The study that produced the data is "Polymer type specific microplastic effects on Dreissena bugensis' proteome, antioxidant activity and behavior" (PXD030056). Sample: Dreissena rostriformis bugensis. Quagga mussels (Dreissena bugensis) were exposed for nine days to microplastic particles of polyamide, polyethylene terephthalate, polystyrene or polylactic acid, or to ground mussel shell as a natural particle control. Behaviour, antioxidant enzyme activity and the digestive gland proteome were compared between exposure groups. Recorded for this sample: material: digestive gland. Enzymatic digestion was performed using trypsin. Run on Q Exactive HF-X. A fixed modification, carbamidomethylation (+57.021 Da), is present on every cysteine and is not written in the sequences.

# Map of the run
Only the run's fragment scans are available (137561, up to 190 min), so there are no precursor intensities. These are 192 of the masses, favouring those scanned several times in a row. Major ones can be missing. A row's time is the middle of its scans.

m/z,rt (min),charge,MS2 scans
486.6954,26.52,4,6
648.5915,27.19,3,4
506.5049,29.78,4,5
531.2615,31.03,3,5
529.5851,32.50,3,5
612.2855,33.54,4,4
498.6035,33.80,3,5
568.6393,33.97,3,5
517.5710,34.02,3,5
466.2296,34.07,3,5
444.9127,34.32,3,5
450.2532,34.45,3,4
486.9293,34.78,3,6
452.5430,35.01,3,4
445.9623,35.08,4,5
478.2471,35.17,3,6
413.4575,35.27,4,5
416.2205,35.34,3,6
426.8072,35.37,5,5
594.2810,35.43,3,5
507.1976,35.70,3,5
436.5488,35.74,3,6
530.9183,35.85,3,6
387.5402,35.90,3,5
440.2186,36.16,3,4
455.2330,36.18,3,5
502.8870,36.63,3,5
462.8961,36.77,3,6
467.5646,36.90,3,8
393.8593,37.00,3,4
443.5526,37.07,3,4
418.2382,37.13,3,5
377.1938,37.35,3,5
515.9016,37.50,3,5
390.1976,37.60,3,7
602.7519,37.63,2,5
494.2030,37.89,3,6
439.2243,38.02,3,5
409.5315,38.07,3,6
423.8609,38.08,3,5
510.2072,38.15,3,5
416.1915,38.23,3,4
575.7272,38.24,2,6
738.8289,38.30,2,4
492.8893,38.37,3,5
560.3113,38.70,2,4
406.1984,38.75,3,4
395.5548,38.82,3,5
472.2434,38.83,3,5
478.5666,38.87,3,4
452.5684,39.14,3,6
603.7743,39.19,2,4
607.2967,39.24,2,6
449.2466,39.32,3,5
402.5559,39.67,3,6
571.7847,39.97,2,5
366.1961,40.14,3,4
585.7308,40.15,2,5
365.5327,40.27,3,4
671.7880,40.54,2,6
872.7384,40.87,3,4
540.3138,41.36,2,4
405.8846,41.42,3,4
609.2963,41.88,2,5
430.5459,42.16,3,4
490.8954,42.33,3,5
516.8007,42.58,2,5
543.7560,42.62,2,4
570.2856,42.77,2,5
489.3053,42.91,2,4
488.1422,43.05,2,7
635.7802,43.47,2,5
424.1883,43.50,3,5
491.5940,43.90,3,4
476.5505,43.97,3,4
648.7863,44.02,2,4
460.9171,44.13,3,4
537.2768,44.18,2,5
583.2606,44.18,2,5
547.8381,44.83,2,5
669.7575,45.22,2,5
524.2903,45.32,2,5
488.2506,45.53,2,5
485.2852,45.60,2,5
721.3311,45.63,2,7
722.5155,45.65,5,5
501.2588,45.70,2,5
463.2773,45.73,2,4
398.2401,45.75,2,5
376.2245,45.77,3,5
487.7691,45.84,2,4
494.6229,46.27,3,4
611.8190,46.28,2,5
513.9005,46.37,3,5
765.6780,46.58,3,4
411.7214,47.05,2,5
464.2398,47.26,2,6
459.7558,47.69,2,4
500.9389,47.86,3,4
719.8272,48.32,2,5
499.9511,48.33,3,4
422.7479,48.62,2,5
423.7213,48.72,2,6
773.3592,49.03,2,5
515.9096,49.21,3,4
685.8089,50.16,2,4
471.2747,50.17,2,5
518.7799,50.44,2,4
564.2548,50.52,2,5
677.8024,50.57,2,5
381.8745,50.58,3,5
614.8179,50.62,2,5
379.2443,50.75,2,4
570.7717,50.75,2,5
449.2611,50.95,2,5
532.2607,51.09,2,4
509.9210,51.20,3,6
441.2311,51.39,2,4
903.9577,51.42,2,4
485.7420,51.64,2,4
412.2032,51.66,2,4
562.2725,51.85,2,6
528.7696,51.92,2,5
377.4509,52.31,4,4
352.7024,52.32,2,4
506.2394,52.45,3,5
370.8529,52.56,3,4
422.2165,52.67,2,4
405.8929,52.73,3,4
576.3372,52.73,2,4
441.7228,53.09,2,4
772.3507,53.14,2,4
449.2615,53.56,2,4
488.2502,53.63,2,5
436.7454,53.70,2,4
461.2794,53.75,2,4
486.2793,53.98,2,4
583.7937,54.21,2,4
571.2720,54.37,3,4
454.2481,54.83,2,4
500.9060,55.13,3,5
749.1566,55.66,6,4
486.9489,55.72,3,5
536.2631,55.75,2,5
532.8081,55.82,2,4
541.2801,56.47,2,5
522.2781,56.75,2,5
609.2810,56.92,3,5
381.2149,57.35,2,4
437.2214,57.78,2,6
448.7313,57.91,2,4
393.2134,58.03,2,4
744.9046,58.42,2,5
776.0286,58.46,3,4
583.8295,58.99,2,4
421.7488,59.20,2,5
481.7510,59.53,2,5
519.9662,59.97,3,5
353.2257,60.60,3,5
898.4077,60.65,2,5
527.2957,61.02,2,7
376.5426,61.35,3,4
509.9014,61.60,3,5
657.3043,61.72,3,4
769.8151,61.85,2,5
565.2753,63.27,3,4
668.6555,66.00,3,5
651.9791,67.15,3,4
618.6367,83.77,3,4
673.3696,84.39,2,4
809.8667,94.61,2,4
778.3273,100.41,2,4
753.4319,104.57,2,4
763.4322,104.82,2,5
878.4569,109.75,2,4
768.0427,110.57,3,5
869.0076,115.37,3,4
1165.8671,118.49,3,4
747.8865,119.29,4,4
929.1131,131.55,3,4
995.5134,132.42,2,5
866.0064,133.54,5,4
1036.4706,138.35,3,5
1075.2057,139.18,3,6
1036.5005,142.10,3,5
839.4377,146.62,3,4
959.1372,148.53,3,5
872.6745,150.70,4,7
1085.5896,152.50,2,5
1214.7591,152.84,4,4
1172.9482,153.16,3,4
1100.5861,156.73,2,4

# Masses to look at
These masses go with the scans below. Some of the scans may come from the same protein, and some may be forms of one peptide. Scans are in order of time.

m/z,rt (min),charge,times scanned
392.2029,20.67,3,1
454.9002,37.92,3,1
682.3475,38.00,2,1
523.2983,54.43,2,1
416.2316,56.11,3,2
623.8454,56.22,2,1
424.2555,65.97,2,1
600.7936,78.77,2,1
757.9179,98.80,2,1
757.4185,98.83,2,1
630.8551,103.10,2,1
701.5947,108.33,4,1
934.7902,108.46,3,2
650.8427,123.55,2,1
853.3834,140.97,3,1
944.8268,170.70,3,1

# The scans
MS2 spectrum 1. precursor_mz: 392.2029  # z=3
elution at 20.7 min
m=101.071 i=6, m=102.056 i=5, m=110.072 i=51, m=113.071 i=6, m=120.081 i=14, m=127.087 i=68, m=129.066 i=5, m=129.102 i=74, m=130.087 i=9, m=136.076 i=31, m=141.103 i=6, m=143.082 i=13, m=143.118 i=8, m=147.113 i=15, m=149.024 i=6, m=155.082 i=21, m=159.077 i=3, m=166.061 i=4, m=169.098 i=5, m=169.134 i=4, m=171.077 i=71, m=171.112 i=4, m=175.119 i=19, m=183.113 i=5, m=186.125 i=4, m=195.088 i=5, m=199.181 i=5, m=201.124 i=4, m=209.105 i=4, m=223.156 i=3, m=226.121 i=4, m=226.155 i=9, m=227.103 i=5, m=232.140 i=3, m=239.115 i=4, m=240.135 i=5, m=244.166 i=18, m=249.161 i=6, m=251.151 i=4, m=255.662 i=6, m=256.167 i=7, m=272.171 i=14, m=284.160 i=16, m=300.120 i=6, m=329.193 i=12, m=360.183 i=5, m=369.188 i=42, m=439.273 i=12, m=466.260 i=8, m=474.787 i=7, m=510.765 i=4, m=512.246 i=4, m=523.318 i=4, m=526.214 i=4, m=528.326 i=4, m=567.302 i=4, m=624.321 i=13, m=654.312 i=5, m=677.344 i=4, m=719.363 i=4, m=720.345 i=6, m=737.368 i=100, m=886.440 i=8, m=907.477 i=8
Rank 1: GPP(ox)GLP(ox)GTHGPR [likely, 75%] / other [long shot, 25%]
Peak identities: [(737.368, "y7"), (171.077, "int(P(ox)G)"), (127.087, "a2"), (110.072, "H immonium"), (369.188, "y7++"), (155.082, "b2"), (175.119, "y1"), (284.160, "int(P(ox)GL)"), (272.171, "y2"), (143.082, "int(P(ox)G-CO)"), (624.321, "y6"), (329.193, "y3"), (907.477, "y9"), (143.118, "int(GL-CO)"), (720.345, "y7-NH3"), (195.088, "int(HG)"), (240.135, "a3"), (360.183, "y7-H2O++"), (567.302, "y5"), (510.765, "y10++"), (719.363, "y7-H2O"), (171.112, "int(GL)"), (239.115, "int(TH)"), (159.077, "int(GT)")]

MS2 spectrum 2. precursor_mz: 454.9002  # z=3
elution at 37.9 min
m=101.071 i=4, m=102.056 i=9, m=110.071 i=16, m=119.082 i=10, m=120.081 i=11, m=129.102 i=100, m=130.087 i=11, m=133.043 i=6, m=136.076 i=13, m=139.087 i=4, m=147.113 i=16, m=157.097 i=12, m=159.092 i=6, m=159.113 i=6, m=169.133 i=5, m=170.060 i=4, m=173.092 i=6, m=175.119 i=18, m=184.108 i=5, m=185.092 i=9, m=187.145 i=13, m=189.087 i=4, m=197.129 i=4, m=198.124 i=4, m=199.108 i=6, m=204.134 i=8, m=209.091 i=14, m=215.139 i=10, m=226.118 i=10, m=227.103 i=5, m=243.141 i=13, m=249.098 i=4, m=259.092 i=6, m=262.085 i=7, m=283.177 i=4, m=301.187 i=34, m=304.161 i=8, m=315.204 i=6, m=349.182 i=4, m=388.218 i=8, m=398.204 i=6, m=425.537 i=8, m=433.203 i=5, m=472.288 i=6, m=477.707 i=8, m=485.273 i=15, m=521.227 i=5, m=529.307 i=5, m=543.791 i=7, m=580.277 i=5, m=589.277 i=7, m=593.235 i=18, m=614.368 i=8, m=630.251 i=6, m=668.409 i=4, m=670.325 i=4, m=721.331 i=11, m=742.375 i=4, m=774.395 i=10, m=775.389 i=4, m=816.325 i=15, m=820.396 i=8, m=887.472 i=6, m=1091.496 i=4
Rank 1: TCTLLCGNKPAK [very likely, 90%]
Peak identities: [(129.102, "y1-H2O"), (147.113, "y1"), (130.087, "y1-NH3"), (774.395, "y7"), (614.368, "y6"), (262.085, "b2"), (887.472, "y8"), (133.043, "C(cam) immonium"), (315.204, "y3")]

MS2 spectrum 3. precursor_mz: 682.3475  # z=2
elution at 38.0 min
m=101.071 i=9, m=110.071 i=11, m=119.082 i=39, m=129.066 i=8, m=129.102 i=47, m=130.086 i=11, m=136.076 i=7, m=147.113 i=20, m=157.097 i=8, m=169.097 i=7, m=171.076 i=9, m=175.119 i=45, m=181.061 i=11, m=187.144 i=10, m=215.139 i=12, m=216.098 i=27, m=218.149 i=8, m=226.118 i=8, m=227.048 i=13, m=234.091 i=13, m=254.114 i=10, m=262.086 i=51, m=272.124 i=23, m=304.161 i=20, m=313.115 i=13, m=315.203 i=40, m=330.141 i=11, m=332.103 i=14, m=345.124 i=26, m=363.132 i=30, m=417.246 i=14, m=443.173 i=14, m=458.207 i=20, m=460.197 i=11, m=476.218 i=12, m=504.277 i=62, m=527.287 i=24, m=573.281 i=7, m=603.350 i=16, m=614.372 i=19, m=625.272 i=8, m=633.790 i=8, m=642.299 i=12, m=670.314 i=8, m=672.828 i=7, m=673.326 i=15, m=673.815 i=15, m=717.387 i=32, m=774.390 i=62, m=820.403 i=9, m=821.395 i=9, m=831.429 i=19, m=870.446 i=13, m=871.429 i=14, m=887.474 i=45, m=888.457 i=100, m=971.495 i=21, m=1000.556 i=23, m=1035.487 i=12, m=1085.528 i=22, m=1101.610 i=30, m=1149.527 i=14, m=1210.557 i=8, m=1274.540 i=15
Rank 1: TCTLLCGNKPAK at M+1 [near certain, 99%]
Peak identities: [(774.390, "y7"), (262.086, "b2"), (129.102, "y1-H2O"), (887.474, "y8"), (315.203, "y3"), (1101.610, "y10"), (363.132, "b3"), (345.124, "b3-H2O"), (1000.556, "y9"), (147.113, "y1"), (458.207, "b4-H2O"), (673.326, "precursor-NH3++"), (332.103, "int(CGN)"), (234.091, "a2"), (870.446, "y8-NH3"), (476.218, "b4"), (130.086, "y1-NH3"), (460.197, "int(CGNK)"), (218.149, "y2"), (573.281, "b10++")]

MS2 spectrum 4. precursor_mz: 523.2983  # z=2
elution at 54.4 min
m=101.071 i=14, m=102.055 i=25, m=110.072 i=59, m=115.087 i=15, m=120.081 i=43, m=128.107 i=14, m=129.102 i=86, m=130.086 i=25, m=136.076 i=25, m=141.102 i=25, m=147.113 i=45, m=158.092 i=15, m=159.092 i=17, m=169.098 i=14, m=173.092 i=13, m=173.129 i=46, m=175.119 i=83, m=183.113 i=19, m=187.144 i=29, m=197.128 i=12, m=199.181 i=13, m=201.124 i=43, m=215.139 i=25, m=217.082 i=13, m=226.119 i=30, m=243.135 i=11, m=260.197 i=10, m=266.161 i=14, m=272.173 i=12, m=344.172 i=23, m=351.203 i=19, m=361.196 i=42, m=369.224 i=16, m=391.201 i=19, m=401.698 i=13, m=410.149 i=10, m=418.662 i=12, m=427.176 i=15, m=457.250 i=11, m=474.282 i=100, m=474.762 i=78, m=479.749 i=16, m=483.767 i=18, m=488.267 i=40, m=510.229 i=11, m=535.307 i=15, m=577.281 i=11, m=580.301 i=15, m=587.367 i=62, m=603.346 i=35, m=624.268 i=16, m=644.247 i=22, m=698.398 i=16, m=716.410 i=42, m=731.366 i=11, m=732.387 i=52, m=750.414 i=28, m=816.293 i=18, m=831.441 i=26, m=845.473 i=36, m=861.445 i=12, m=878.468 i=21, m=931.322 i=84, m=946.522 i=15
Rank 1: VTLESNAAIK [very likely, 95%]
Peak identities: [(129.102, "y1-H2O"), (732.387, "y7"), (173.129, "a2"), (147.113, "y1"), (201.124, "b2"), (845.473, "y8"), (603.346, "y6"), (102.055, "E immonium"), (130.086, "y1-NH3"), (183.113, "b2-H2O"), (946.522, "y9"), (260.197, "y2")]

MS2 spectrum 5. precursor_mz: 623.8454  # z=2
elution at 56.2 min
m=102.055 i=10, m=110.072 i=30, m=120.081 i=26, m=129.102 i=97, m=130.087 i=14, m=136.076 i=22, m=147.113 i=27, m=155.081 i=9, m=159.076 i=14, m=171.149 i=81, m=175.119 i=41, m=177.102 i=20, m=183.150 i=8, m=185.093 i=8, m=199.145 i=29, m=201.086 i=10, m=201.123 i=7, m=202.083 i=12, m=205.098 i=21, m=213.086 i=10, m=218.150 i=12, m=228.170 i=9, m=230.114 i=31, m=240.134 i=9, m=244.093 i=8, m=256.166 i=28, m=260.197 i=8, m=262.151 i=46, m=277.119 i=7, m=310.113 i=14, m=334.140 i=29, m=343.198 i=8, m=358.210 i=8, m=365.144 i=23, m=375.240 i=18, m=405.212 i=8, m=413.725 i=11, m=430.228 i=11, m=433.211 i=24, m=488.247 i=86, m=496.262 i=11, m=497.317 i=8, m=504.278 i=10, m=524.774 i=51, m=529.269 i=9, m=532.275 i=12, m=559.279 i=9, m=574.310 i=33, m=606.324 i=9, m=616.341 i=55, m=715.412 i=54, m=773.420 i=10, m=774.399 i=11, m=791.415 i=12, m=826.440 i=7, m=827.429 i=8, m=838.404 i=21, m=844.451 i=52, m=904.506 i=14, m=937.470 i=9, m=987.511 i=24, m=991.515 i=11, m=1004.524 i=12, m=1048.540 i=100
Rank 1: VVGFEVKPESR [near certain, 99%]
Peak identities: [(1048.540, "y9"), (488.247, "y4"), (171.149, "a2"), (616.341, "y5"), (715.412, "y6"), (844.451, "y7"), (524.774, "y9++"), (262.151, "y2"), (175.119, "y1"), (574.310, "y10++"), (199.145, "b2"), (334.140, "int(GFE)"), (256.166, "b3"), (120.081, "F immonium"), (433.211, "int(VGFE)"), (205.098, "int(GF)"), (177.102, "int(GF-CO)"), (532.275, "b5"), (496.262, "y8++"), (413.725, "y7-H2O++"), (991.515, "y8"), (504.278, "a5"), (102.055, "E immonium"), (228.170, "a3"), (827.429, "y7-NH3"), (358.210, "y6++"), (826.440, "y7-H2O"), (277.119, "int(FE)")]

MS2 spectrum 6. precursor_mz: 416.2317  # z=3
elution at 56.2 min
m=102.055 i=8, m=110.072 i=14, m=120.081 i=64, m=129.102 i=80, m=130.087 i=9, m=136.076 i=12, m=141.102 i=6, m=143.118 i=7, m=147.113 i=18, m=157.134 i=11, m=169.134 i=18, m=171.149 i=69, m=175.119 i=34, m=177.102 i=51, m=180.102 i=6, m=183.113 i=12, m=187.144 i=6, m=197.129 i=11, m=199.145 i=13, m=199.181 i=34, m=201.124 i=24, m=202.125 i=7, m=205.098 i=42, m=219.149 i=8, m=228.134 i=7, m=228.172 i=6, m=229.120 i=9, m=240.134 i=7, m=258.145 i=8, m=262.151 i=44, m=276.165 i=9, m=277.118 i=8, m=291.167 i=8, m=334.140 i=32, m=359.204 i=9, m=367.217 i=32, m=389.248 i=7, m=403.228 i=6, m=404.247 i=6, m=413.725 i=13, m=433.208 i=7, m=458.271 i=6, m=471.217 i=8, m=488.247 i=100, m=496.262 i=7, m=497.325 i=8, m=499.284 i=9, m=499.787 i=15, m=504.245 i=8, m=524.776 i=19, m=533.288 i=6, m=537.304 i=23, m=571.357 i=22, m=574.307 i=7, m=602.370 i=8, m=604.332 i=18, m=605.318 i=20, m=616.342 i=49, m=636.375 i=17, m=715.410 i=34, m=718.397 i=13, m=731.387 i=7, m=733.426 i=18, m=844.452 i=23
The same neutral mass as scan 5, in a different charge state and at about the same time. The peaks in common include that scan's y2, y4, y5, y6, y7, y8++, y9++ and y10++.
Rank 1: VVGFEVKPESR [near certain, 99%]
Peak identities: [(488.247, "y4"), (171.149, "a2"), (120.081, "F immonium"), (177.102, "int(GF-CO)"), (616.342, "y5"), (262.151, "y2"), (205.098, "int(GF)"), (715.410, "y6"), (175.119, "y1"), (334.140, "int(GFE)"), (201.124, "int(EV-CO)"), (844.452, "y7"), (524.776, "y9++"), (199.145, "b2"), (413.725, "y7-H2O++"), (229.120, "int(EV)"), (277.118, "int(FE)"), (102.055, "E immonium"), (471.217, "y4-NH3"), (496.262, "y8++"), (433.208, "int(VGFE)"), (574.307, "y10++"), (228.172, "a3")]

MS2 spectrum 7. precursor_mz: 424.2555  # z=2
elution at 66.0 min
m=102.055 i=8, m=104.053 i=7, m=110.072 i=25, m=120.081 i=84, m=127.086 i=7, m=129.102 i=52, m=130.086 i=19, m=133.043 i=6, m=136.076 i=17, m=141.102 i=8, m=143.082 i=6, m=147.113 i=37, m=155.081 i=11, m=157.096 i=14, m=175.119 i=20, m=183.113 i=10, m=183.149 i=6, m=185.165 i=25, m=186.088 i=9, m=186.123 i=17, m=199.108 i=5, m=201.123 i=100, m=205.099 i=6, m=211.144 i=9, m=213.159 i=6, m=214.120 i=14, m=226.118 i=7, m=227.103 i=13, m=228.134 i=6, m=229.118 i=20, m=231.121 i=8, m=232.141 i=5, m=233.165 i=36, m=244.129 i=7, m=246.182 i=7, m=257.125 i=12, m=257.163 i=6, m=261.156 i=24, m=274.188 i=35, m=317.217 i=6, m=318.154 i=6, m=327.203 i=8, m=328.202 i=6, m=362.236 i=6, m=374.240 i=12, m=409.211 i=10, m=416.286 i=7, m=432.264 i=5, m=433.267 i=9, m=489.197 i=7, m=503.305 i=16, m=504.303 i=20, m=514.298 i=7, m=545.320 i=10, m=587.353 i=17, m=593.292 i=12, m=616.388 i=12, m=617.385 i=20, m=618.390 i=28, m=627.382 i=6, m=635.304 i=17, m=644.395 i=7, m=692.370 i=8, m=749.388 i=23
Rank 1: unknown

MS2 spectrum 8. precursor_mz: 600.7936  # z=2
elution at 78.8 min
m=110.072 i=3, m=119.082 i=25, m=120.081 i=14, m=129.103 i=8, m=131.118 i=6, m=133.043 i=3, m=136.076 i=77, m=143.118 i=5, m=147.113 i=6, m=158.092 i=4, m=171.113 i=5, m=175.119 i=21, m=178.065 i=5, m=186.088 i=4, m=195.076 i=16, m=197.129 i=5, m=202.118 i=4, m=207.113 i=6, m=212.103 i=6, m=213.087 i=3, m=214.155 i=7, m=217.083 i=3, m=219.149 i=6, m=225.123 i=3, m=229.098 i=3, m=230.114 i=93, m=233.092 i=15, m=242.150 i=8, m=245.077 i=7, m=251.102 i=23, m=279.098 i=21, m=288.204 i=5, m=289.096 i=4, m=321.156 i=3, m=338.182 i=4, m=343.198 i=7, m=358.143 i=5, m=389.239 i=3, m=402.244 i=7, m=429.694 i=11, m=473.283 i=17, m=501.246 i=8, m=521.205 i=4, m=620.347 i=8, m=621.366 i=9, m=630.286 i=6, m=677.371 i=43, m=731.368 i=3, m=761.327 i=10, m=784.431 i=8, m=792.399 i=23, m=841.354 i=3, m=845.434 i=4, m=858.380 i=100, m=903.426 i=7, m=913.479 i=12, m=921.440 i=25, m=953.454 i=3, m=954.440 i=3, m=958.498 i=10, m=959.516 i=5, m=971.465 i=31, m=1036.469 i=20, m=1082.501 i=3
Rank 1: TQLPMEYYR [very likely, 90%]
Peak identities: [(858.380, "y6"), (230.114, "b2"), (136.076, "Y immonium"), (971.465, "y7"), (175.119, "y1"), (429.694, "y6++"), (761.327, "y5"), (501.246, "y3"), (242.150, "int(QL)"), (343.198, "b3"), (214.155, "int(QL-CO)"), (212.103, "b2-H2O"), (630.286, "y4"), (358.143, "int(PME)"), (338.182, "y2"), (202.118, "a2"), (521.205, "int(PMEY)"), (158.092, "y1-NH3"), (841.354, "y6-NH3"), (321.156, "y2-NH3"), (1082.501, "y8-NH3"), (954.440, "y7-NH3"), (953.454, "y7-H2O"), (213.087, "b2-NH3"), (229.098, "int(PM)")]

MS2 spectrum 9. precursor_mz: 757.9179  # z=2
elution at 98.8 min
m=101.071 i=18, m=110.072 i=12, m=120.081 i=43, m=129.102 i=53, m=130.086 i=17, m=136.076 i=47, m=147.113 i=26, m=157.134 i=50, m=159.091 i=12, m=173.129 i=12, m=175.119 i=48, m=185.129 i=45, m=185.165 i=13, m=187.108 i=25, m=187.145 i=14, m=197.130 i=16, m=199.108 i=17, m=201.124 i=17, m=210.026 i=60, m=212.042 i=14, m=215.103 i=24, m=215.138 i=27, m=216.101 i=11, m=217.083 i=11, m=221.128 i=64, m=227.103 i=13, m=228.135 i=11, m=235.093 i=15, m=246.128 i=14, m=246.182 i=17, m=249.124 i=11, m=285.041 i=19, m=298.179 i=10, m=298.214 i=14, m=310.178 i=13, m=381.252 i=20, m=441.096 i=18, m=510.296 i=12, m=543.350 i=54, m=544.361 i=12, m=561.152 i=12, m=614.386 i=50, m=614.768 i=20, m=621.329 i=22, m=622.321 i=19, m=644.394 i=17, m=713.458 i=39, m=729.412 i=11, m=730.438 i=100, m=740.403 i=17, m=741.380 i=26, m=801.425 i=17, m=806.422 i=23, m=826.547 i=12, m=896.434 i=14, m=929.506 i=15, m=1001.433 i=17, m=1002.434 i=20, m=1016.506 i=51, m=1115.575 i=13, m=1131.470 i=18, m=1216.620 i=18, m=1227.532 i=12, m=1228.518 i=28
Rank 1: AILTVSQYQSLYK at M+1 [near certain, 99%]
Peak identities: [(129.102, "y1-H2O"), (1016.506, "y8"), (157.134, "a2"), (136.076, "Y immonium"), (185.129, "b2"), (147.113, "y1"), (621.329, "y5-NH3"), (381.252, "b4-H2O"), (1216.620, "y10"), (101.071, "Q immonium"), (130.086, "y1-NH3"), (801.425, "y6"), (298.214, "b3"), (1115.575, "y9"), (310.178, "y2"), (510.296, "y4")]

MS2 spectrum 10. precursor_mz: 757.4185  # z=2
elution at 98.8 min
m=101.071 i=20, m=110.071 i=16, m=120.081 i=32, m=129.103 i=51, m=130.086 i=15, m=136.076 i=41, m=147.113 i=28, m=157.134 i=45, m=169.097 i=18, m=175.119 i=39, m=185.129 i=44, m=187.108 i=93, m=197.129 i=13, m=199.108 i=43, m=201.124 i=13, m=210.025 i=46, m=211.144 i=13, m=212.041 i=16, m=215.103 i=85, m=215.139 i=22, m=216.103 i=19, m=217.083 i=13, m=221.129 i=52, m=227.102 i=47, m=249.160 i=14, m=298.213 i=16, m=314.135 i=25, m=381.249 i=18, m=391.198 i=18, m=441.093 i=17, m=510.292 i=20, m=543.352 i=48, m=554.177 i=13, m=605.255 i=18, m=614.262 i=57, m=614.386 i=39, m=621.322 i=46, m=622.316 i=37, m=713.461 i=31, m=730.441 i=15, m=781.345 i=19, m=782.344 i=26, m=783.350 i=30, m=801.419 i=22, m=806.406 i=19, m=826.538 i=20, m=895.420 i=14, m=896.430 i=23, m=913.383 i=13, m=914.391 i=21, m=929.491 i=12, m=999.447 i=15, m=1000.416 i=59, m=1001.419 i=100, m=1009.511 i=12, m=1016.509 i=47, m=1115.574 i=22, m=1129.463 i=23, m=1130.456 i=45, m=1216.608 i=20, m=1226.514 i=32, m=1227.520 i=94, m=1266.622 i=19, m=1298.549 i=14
Rank 1: AILTVSQYQSLYK [near certain, 99%]
Peak identities: [(129.103, "y1-H2O"), (1016.509, "y8"), (621.322, "y5-NH3"), (157.134, "a2"), (185.129, "b2"), (136.076, "Y immonium"), (147.113, "y1"), (801.419, "y6"), (1115.574, "y9"), (1216.608, "y10"), (510.292, "y4"), (101.071, "Q immonium"), (381.249, "b4-H2O"), (298.213, "b3"), (130.086, "y1-NH3")]

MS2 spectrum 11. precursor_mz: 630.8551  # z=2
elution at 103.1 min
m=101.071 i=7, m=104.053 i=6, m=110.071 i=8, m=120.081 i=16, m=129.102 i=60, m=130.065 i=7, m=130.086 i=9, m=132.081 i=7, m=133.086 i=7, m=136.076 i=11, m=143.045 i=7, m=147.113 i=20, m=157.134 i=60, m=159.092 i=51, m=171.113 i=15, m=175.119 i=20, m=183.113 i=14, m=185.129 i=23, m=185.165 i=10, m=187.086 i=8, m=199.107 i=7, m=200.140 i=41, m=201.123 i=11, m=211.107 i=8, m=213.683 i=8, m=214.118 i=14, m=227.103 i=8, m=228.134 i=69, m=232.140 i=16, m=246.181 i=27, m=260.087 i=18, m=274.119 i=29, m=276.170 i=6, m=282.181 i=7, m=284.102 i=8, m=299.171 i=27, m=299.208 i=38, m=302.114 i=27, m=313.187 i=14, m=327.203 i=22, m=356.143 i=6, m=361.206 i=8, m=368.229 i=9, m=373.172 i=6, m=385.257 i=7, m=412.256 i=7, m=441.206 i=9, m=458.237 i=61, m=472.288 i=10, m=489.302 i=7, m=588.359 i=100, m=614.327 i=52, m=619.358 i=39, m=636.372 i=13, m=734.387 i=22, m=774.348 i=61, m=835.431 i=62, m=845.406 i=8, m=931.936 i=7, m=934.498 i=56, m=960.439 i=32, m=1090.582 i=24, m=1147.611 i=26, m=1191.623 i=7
Rank 1: IGGVVTDFSPLR [very likely, 90%]
Peak identities: [(228.134, "b3"), (835.431, "y7"), (934.498, "y8"), (200.140, "a3"), (619.358, "y5"), (299.208, "a4"), (1147.611, "y11"), (1090.582, "y10"), (327.203, "b4"), (734.387, "y6"), (175.119, "y1"), (120.081, "F immonium"), (171.113, "b2"), (313.187, "int(GGVV)"), (214.118, "int(GGV)"), (472.288, "y4"), (368.229, "y3-NH3"), (385.257, "y3")]

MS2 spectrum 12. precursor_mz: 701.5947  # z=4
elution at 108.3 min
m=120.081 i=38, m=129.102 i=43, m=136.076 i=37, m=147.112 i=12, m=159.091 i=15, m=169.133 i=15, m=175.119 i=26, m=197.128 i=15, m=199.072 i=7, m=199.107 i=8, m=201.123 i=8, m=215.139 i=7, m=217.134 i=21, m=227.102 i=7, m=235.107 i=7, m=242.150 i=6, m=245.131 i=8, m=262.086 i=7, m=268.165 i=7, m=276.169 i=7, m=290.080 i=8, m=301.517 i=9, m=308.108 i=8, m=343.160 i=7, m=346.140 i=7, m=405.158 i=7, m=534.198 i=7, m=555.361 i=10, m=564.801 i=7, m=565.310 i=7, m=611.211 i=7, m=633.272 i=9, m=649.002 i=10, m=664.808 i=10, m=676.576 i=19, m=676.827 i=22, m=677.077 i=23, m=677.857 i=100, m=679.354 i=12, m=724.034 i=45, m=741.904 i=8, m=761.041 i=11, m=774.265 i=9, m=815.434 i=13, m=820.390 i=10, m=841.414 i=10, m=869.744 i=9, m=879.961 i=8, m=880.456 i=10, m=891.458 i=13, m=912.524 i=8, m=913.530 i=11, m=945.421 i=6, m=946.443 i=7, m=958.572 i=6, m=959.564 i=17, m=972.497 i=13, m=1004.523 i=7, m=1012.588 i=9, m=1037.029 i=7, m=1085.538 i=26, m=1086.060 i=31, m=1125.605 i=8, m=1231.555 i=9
Rank 1: VPFCEPEGGAEFKPENLGEVLRGDR at M+1 [very likely, 90%]
Peak identities: [(677.857, "y12++"), (724.034, "y20+++"), (120.081, "F immonium"), (1085.538, "y20++"), (175.119, "y1"), (677.077, "y24++++ 13C2"), (676.827, "y24++++ 13C"), (676.576, "y24++++"), (169.133, "a2"), (197.128, "b2"), (815.434, "y14++"), (972.497, "y18++"), (880.456, "y15++ 13C"), (820.390, "y22+++"), (633.272, "b5"), (879.961, "y15++"), (741.904, "y13++"), (534.198, "int(PFCE)"), (1037.029, "y19++"), (405.158, "int(PFC)"), (564.801, "y10++")]

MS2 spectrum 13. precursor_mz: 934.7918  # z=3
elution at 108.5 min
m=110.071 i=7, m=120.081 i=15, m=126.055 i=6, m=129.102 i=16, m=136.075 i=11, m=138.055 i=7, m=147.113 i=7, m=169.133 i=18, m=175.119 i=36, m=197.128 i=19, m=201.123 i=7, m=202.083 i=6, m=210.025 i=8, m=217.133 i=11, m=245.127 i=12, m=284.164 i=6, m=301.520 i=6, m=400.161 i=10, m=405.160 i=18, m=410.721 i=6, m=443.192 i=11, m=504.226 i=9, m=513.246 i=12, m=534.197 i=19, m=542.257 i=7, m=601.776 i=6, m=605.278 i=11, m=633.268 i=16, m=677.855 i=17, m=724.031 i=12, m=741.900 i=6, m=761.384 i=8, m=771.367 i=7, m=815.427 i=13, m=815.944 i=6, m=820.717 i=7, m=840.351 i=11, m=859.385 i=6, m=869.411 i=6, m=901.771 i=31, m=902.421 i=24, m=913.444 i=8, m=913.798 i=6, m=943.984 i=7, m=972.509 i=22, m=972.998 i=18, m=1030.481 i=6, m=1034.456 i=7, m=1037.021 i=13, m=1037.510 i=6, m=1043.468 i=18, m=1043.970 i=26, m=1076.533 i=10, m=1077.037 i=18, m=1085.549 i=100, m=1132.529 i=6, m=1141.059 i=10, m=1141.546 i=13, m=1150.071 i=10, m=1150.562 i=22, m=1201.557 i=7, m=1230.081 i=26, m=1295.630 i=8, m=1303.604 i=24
Rank 1: VPFCEPEGGAEFKPENLGEVLRGDR [near certain, 99%]
Peak identities: [(1085.549, "y20++"), (175.119, "y1"), (1230.081, "y22++"), (1303.604, "y23++"), (1150.562, "b21++"), (972.509, "y18++"), (534.197, "int(PFCE)"), (197.128, "b2"), (169.133, "a2"), (405.160, "int(PFC)"), (1077.037, "y20-NH3++"), (677.855, "y12++"), (633.268, "b5"), (120.081, "F immonium"), (1141.546, "b21-H2O++"), (815.427, "y14++"), (1037.021, "y19++"), (245.127, "int(PF)"), (605.278, "a5"), (217.133, "int(PF-CO)"), (1150.071, "y21++"), (1076.533, "y20-H2O++"), (1141.059, "y21-H2O++"), (504.226, "b4"), (943.984, "y17++"), (741.900, "y13++"), (869.411, "y23+++")]

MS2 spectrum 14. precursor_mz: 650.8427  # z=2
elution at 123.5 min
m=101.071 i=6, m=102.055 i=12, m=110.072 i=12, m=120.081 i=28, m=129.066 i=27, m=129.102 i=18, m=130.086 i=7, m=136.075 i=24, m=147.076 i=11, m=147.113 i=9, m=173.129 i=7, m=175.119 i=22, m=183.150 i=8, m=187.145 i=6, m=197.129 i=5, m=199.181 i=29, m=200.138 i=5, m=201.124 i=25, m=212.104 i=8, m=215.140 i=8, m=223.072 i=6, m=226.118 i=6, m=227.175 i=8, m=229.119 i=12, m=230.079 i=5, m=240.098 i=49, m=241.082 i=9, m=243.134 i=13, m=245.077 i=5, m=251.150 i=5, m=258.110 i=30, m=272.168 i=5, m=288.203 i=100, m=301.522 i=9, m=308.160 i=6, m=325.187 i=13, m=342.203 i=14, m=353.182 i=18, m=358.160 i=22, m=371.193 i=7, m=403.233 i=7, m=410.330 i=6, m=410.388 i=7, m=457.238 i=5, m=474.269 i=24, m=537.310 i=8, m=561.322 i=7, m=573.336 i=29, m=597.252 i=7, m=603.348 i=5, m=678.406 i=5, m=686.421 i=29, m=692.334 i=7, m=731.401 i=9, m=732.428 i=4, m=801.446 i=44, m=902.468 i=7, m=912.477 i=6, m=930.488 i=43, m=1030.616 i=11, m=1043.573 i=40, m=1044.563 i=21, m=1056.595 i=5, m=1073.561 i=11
Rank 1: EQLEDLVADLR [near certain, 99%]
Peak identities: [(288.203, "y2"), (240.098, "b2-H2O"), (801.446, "y7"), (930.488, "y8"), (1043.573, "y9"), (258.110, "b2"), (573.336, "y5"), (686.421, "y6"), (201.124, "int(DL-CO)"), (474.269, "y4"), (175.119, "y1"), (358.160, "int(LED)"), (353.182, "b3-H2O"), (243.134, "int(LE)"), (102.055, "a1"), (229.119, "int(DL)"), (241.082, "b2-NH3"), (215.140, "int(LE-CO)"), (371.193, "b3"), (403.233, "y3"), (597.252, "b5-H2O"), (101.071, "Q immonium"), (912.477, "y8-H2O"), (245.077, "int(ED)"), (457.238, "y4-NH3")]

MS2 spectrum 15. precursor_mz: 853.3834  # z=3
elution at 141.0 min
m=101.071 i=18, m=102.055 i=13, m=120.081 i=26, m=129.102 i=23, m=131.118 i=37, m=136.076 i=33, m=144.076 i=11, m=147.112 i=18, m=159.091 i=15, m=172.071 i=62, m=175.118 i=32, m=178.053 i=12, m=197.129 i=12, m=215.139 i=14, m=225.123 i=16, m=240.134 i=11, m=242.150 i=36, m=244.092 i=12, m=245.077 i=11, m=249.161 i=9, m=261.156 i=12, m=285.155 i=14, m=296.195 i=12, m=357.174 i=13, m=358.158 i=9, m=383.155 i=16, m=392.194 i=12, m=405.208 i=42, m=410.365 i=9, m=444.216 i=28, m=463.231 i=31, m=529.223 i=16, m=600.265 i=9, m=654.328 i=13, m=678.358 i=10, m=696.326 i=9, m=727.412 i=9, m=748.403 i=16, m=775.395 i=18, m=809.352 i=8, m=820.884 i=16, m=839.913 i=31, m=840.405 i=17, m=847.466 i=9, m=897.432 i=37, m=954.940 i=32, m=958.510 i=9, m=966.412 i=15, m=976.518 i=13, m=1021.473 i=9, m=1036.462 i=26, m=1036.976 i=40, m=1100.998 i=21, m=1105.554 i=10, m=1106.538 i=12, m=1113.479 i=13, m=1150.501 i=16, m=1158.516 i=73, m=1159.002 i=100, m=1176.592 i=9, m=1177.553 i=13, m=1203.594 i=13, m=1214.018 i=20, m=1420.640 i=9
Rank 1: LQDEYDDELEIIREEFDTER at M+1 [very likely, 90%]
Peak identities: [(1158.516, "y18++"), (405.208, "y3"), (897.432, "y14++"), (242.150, "b2"), (136.076, "Y immonium"), (954.940, "y15++"), (175.118, "y1"), (839.913, "y13++"), (120.081, "F immonium"), (1036.462, "y16++"), (1100.998, "y17++"), (1214.018, "y19-NH3++"), (101.071, "Q immonium"), (775.395, "y12++"), (225.123, "b2-NH3"), (357.174, "b3"), (102.055, "E immonium"), (1177.553, "y9-NH3"), (654.328, "y10++"), (358.158, "int(DEL)")]

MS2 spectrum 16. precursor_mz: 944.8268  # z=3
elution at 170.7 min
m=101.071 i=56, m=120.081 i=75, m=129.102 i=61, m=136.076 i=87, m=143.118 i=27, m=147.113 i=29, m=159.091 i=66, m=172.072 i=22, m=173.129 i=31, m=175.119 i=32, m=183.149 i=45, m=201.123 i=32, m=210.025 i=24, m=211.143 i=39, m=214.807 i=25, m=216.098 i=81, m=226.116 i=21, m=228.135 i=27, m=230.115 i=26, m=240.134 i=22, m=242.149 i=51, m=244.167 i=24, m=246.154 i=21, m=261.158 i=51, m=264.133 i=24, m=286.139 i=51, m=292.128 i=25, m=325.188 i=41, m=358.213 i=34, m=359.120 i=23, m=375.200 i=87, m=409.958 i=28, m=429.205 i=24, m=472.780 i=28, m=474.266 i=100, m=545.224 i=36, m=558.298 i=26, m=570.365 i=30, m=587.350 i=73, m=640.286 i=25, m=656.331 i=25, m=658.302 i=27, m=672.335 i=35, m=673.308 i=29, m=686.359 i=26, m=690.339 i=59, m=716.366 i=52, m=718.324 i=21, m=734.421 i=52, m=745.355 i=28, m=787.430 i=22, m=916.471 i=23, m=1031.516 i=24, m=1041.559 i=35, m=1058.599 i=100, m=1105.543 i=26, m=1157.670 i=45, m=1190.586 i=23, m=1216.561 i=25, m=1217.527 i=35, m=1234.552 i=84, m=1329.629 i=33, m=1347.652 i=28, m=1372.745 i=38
Rank 1: QYLDGISVNDEIISQVNPLFIVNNK [near certain, 99%]
Peak identities: [(1058.599, "y9"), (474.266, "y4"), (375.200, "y3"), (136.076, "Y immonium"), (1234.552, "b11"), (216.098, "int(SQ)"), (120.081, "F immonium"), (587.350, "y5"), (129.102, "y1-H2O"), (690.339, "b6"), (101.071, "a1"), (734.421, "y6"), (261.158, "y2"), (286.139, "int(LDG)"), (1157.670, "y10"), (183.149, "int(PL-CO)"), (325.188, "int(NPL)"), (211.143, "int(PL)"), (1372.745, "y12"), (1217.527, "b11-NH3"), (1041.559, "y9-NH3"), (672.335, "b6-H2O"), (358.213, "int(PLF)"), (1329.629, "b12-H2O"), (201.123, "int(IS)"), (173.129, "int(IS-CO)"), (570.365, "int(PLFIV)"), (673.308, "b6-NH3"), (147.113, "y1"), (472.780, "y8++"), (1347.652, "b12"), (228.135, "int(QV)"), (1216.561, "b11-H2O"), (292.128, "b2"), (429.205, "int(SQVN)"), (264.133, "a2"), (359.120, "int(NDE)")]

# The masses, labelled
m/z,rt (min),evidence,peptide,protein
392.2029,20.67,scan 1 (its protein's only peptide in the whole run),GPP(ox)GLP(ox)GTHGPR (uncertain),"Uncharacterized protein (A0A9D3YBU3), if the peptide is right (rests on one peptide)"
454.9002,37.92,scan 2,TCTLLCGNKPAK,Transmembrane 9 superfamily member (A0A9D4CU10)
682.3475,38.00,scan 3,TCTLLCGNKPAK at M+1,Transmembrane 9 superfamily member (A0A9D4CU10)
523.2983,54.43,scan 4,VTLESNAAIK,Dynein regulatory complex subunit 2 (A0A9D4S432)
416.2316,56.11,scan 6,VVGFEVKPESR,Transmembrane 9 superfamily member (A0A9D4CU10)
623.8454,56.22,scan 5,VVGFEVKPESR,Transmembrane 9 superfamily member (A0A9D4CU10)
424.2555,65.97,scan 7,no label,-
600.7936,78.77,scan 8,TQLPMEYYR,Transmembrane 9 superfamily member (A0A9D4CU10)
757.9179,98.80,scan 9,AILTVSQYQSLYK at M+1,Deoxyribodipyrimidine photo-lyase (A0A9D4FYL8)
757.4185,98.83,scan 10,AILTVSQYQSLYK,Deoxyribodipyrimidine photo-lyase (A0A9D4FYL8)
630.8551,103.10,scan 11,IGGVVTDFSPLR,Deoxyribodipyrimidine photo-lyase (A0A9D4FYL8)
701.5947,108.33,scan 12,VPFCEPEGGAEFKPENLGEVLRGDR at M+1,Transmembrane 9 superfamily member (A0A9D4CU10)
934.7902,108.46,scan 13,VPFCEPEGGAEFKPENLGEVLRGDR,Transmembrane 9 superfamily member (A0A9D4CU10)
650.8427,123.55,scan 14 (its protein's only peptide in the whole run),EQLEDLVADLR,Uncharacterized protein (A0A9D3YBU3) (rests on one peptide)
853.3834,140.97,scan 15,LQDEYDDELEIIREEFDTER at M+1,Dynein regulatory complex subunit 2 (A0A9D4S432)
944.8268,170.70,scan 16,QYLDGISVNDEIISQVNPLFIVNNK,Dynein regulatory complex subunit 2 (A0A9D4S432)

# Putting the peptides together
- Scans 2, 3, 5, 6, 8, 12 and 13: 4 peptides of Transmembrane 9 superfamily member (DPMN_057215, A0A9D4CU10, Dreissena polymorpha). These scans cover residues 48-81, 96-107 and 188-198 of its 280 residues.
- Scans 4, 15 and 16: 3 peptides of Dynein regulatory complex subunit 2 (DPMN_015046, A0A9D4S432, Dreissena polymorpha). These scans cover residues 140-159, 327-336 and 440-464 of its 500 residues.
- Scans 9, 10 and 11: 2 peptides of Deoxyribodipyrimidine photo-lyase (DPMN_134259, A0A9D4FYL8, Dreissena polymorpha). These scans cover residues 302-313 and 460-472 of its 683 residues.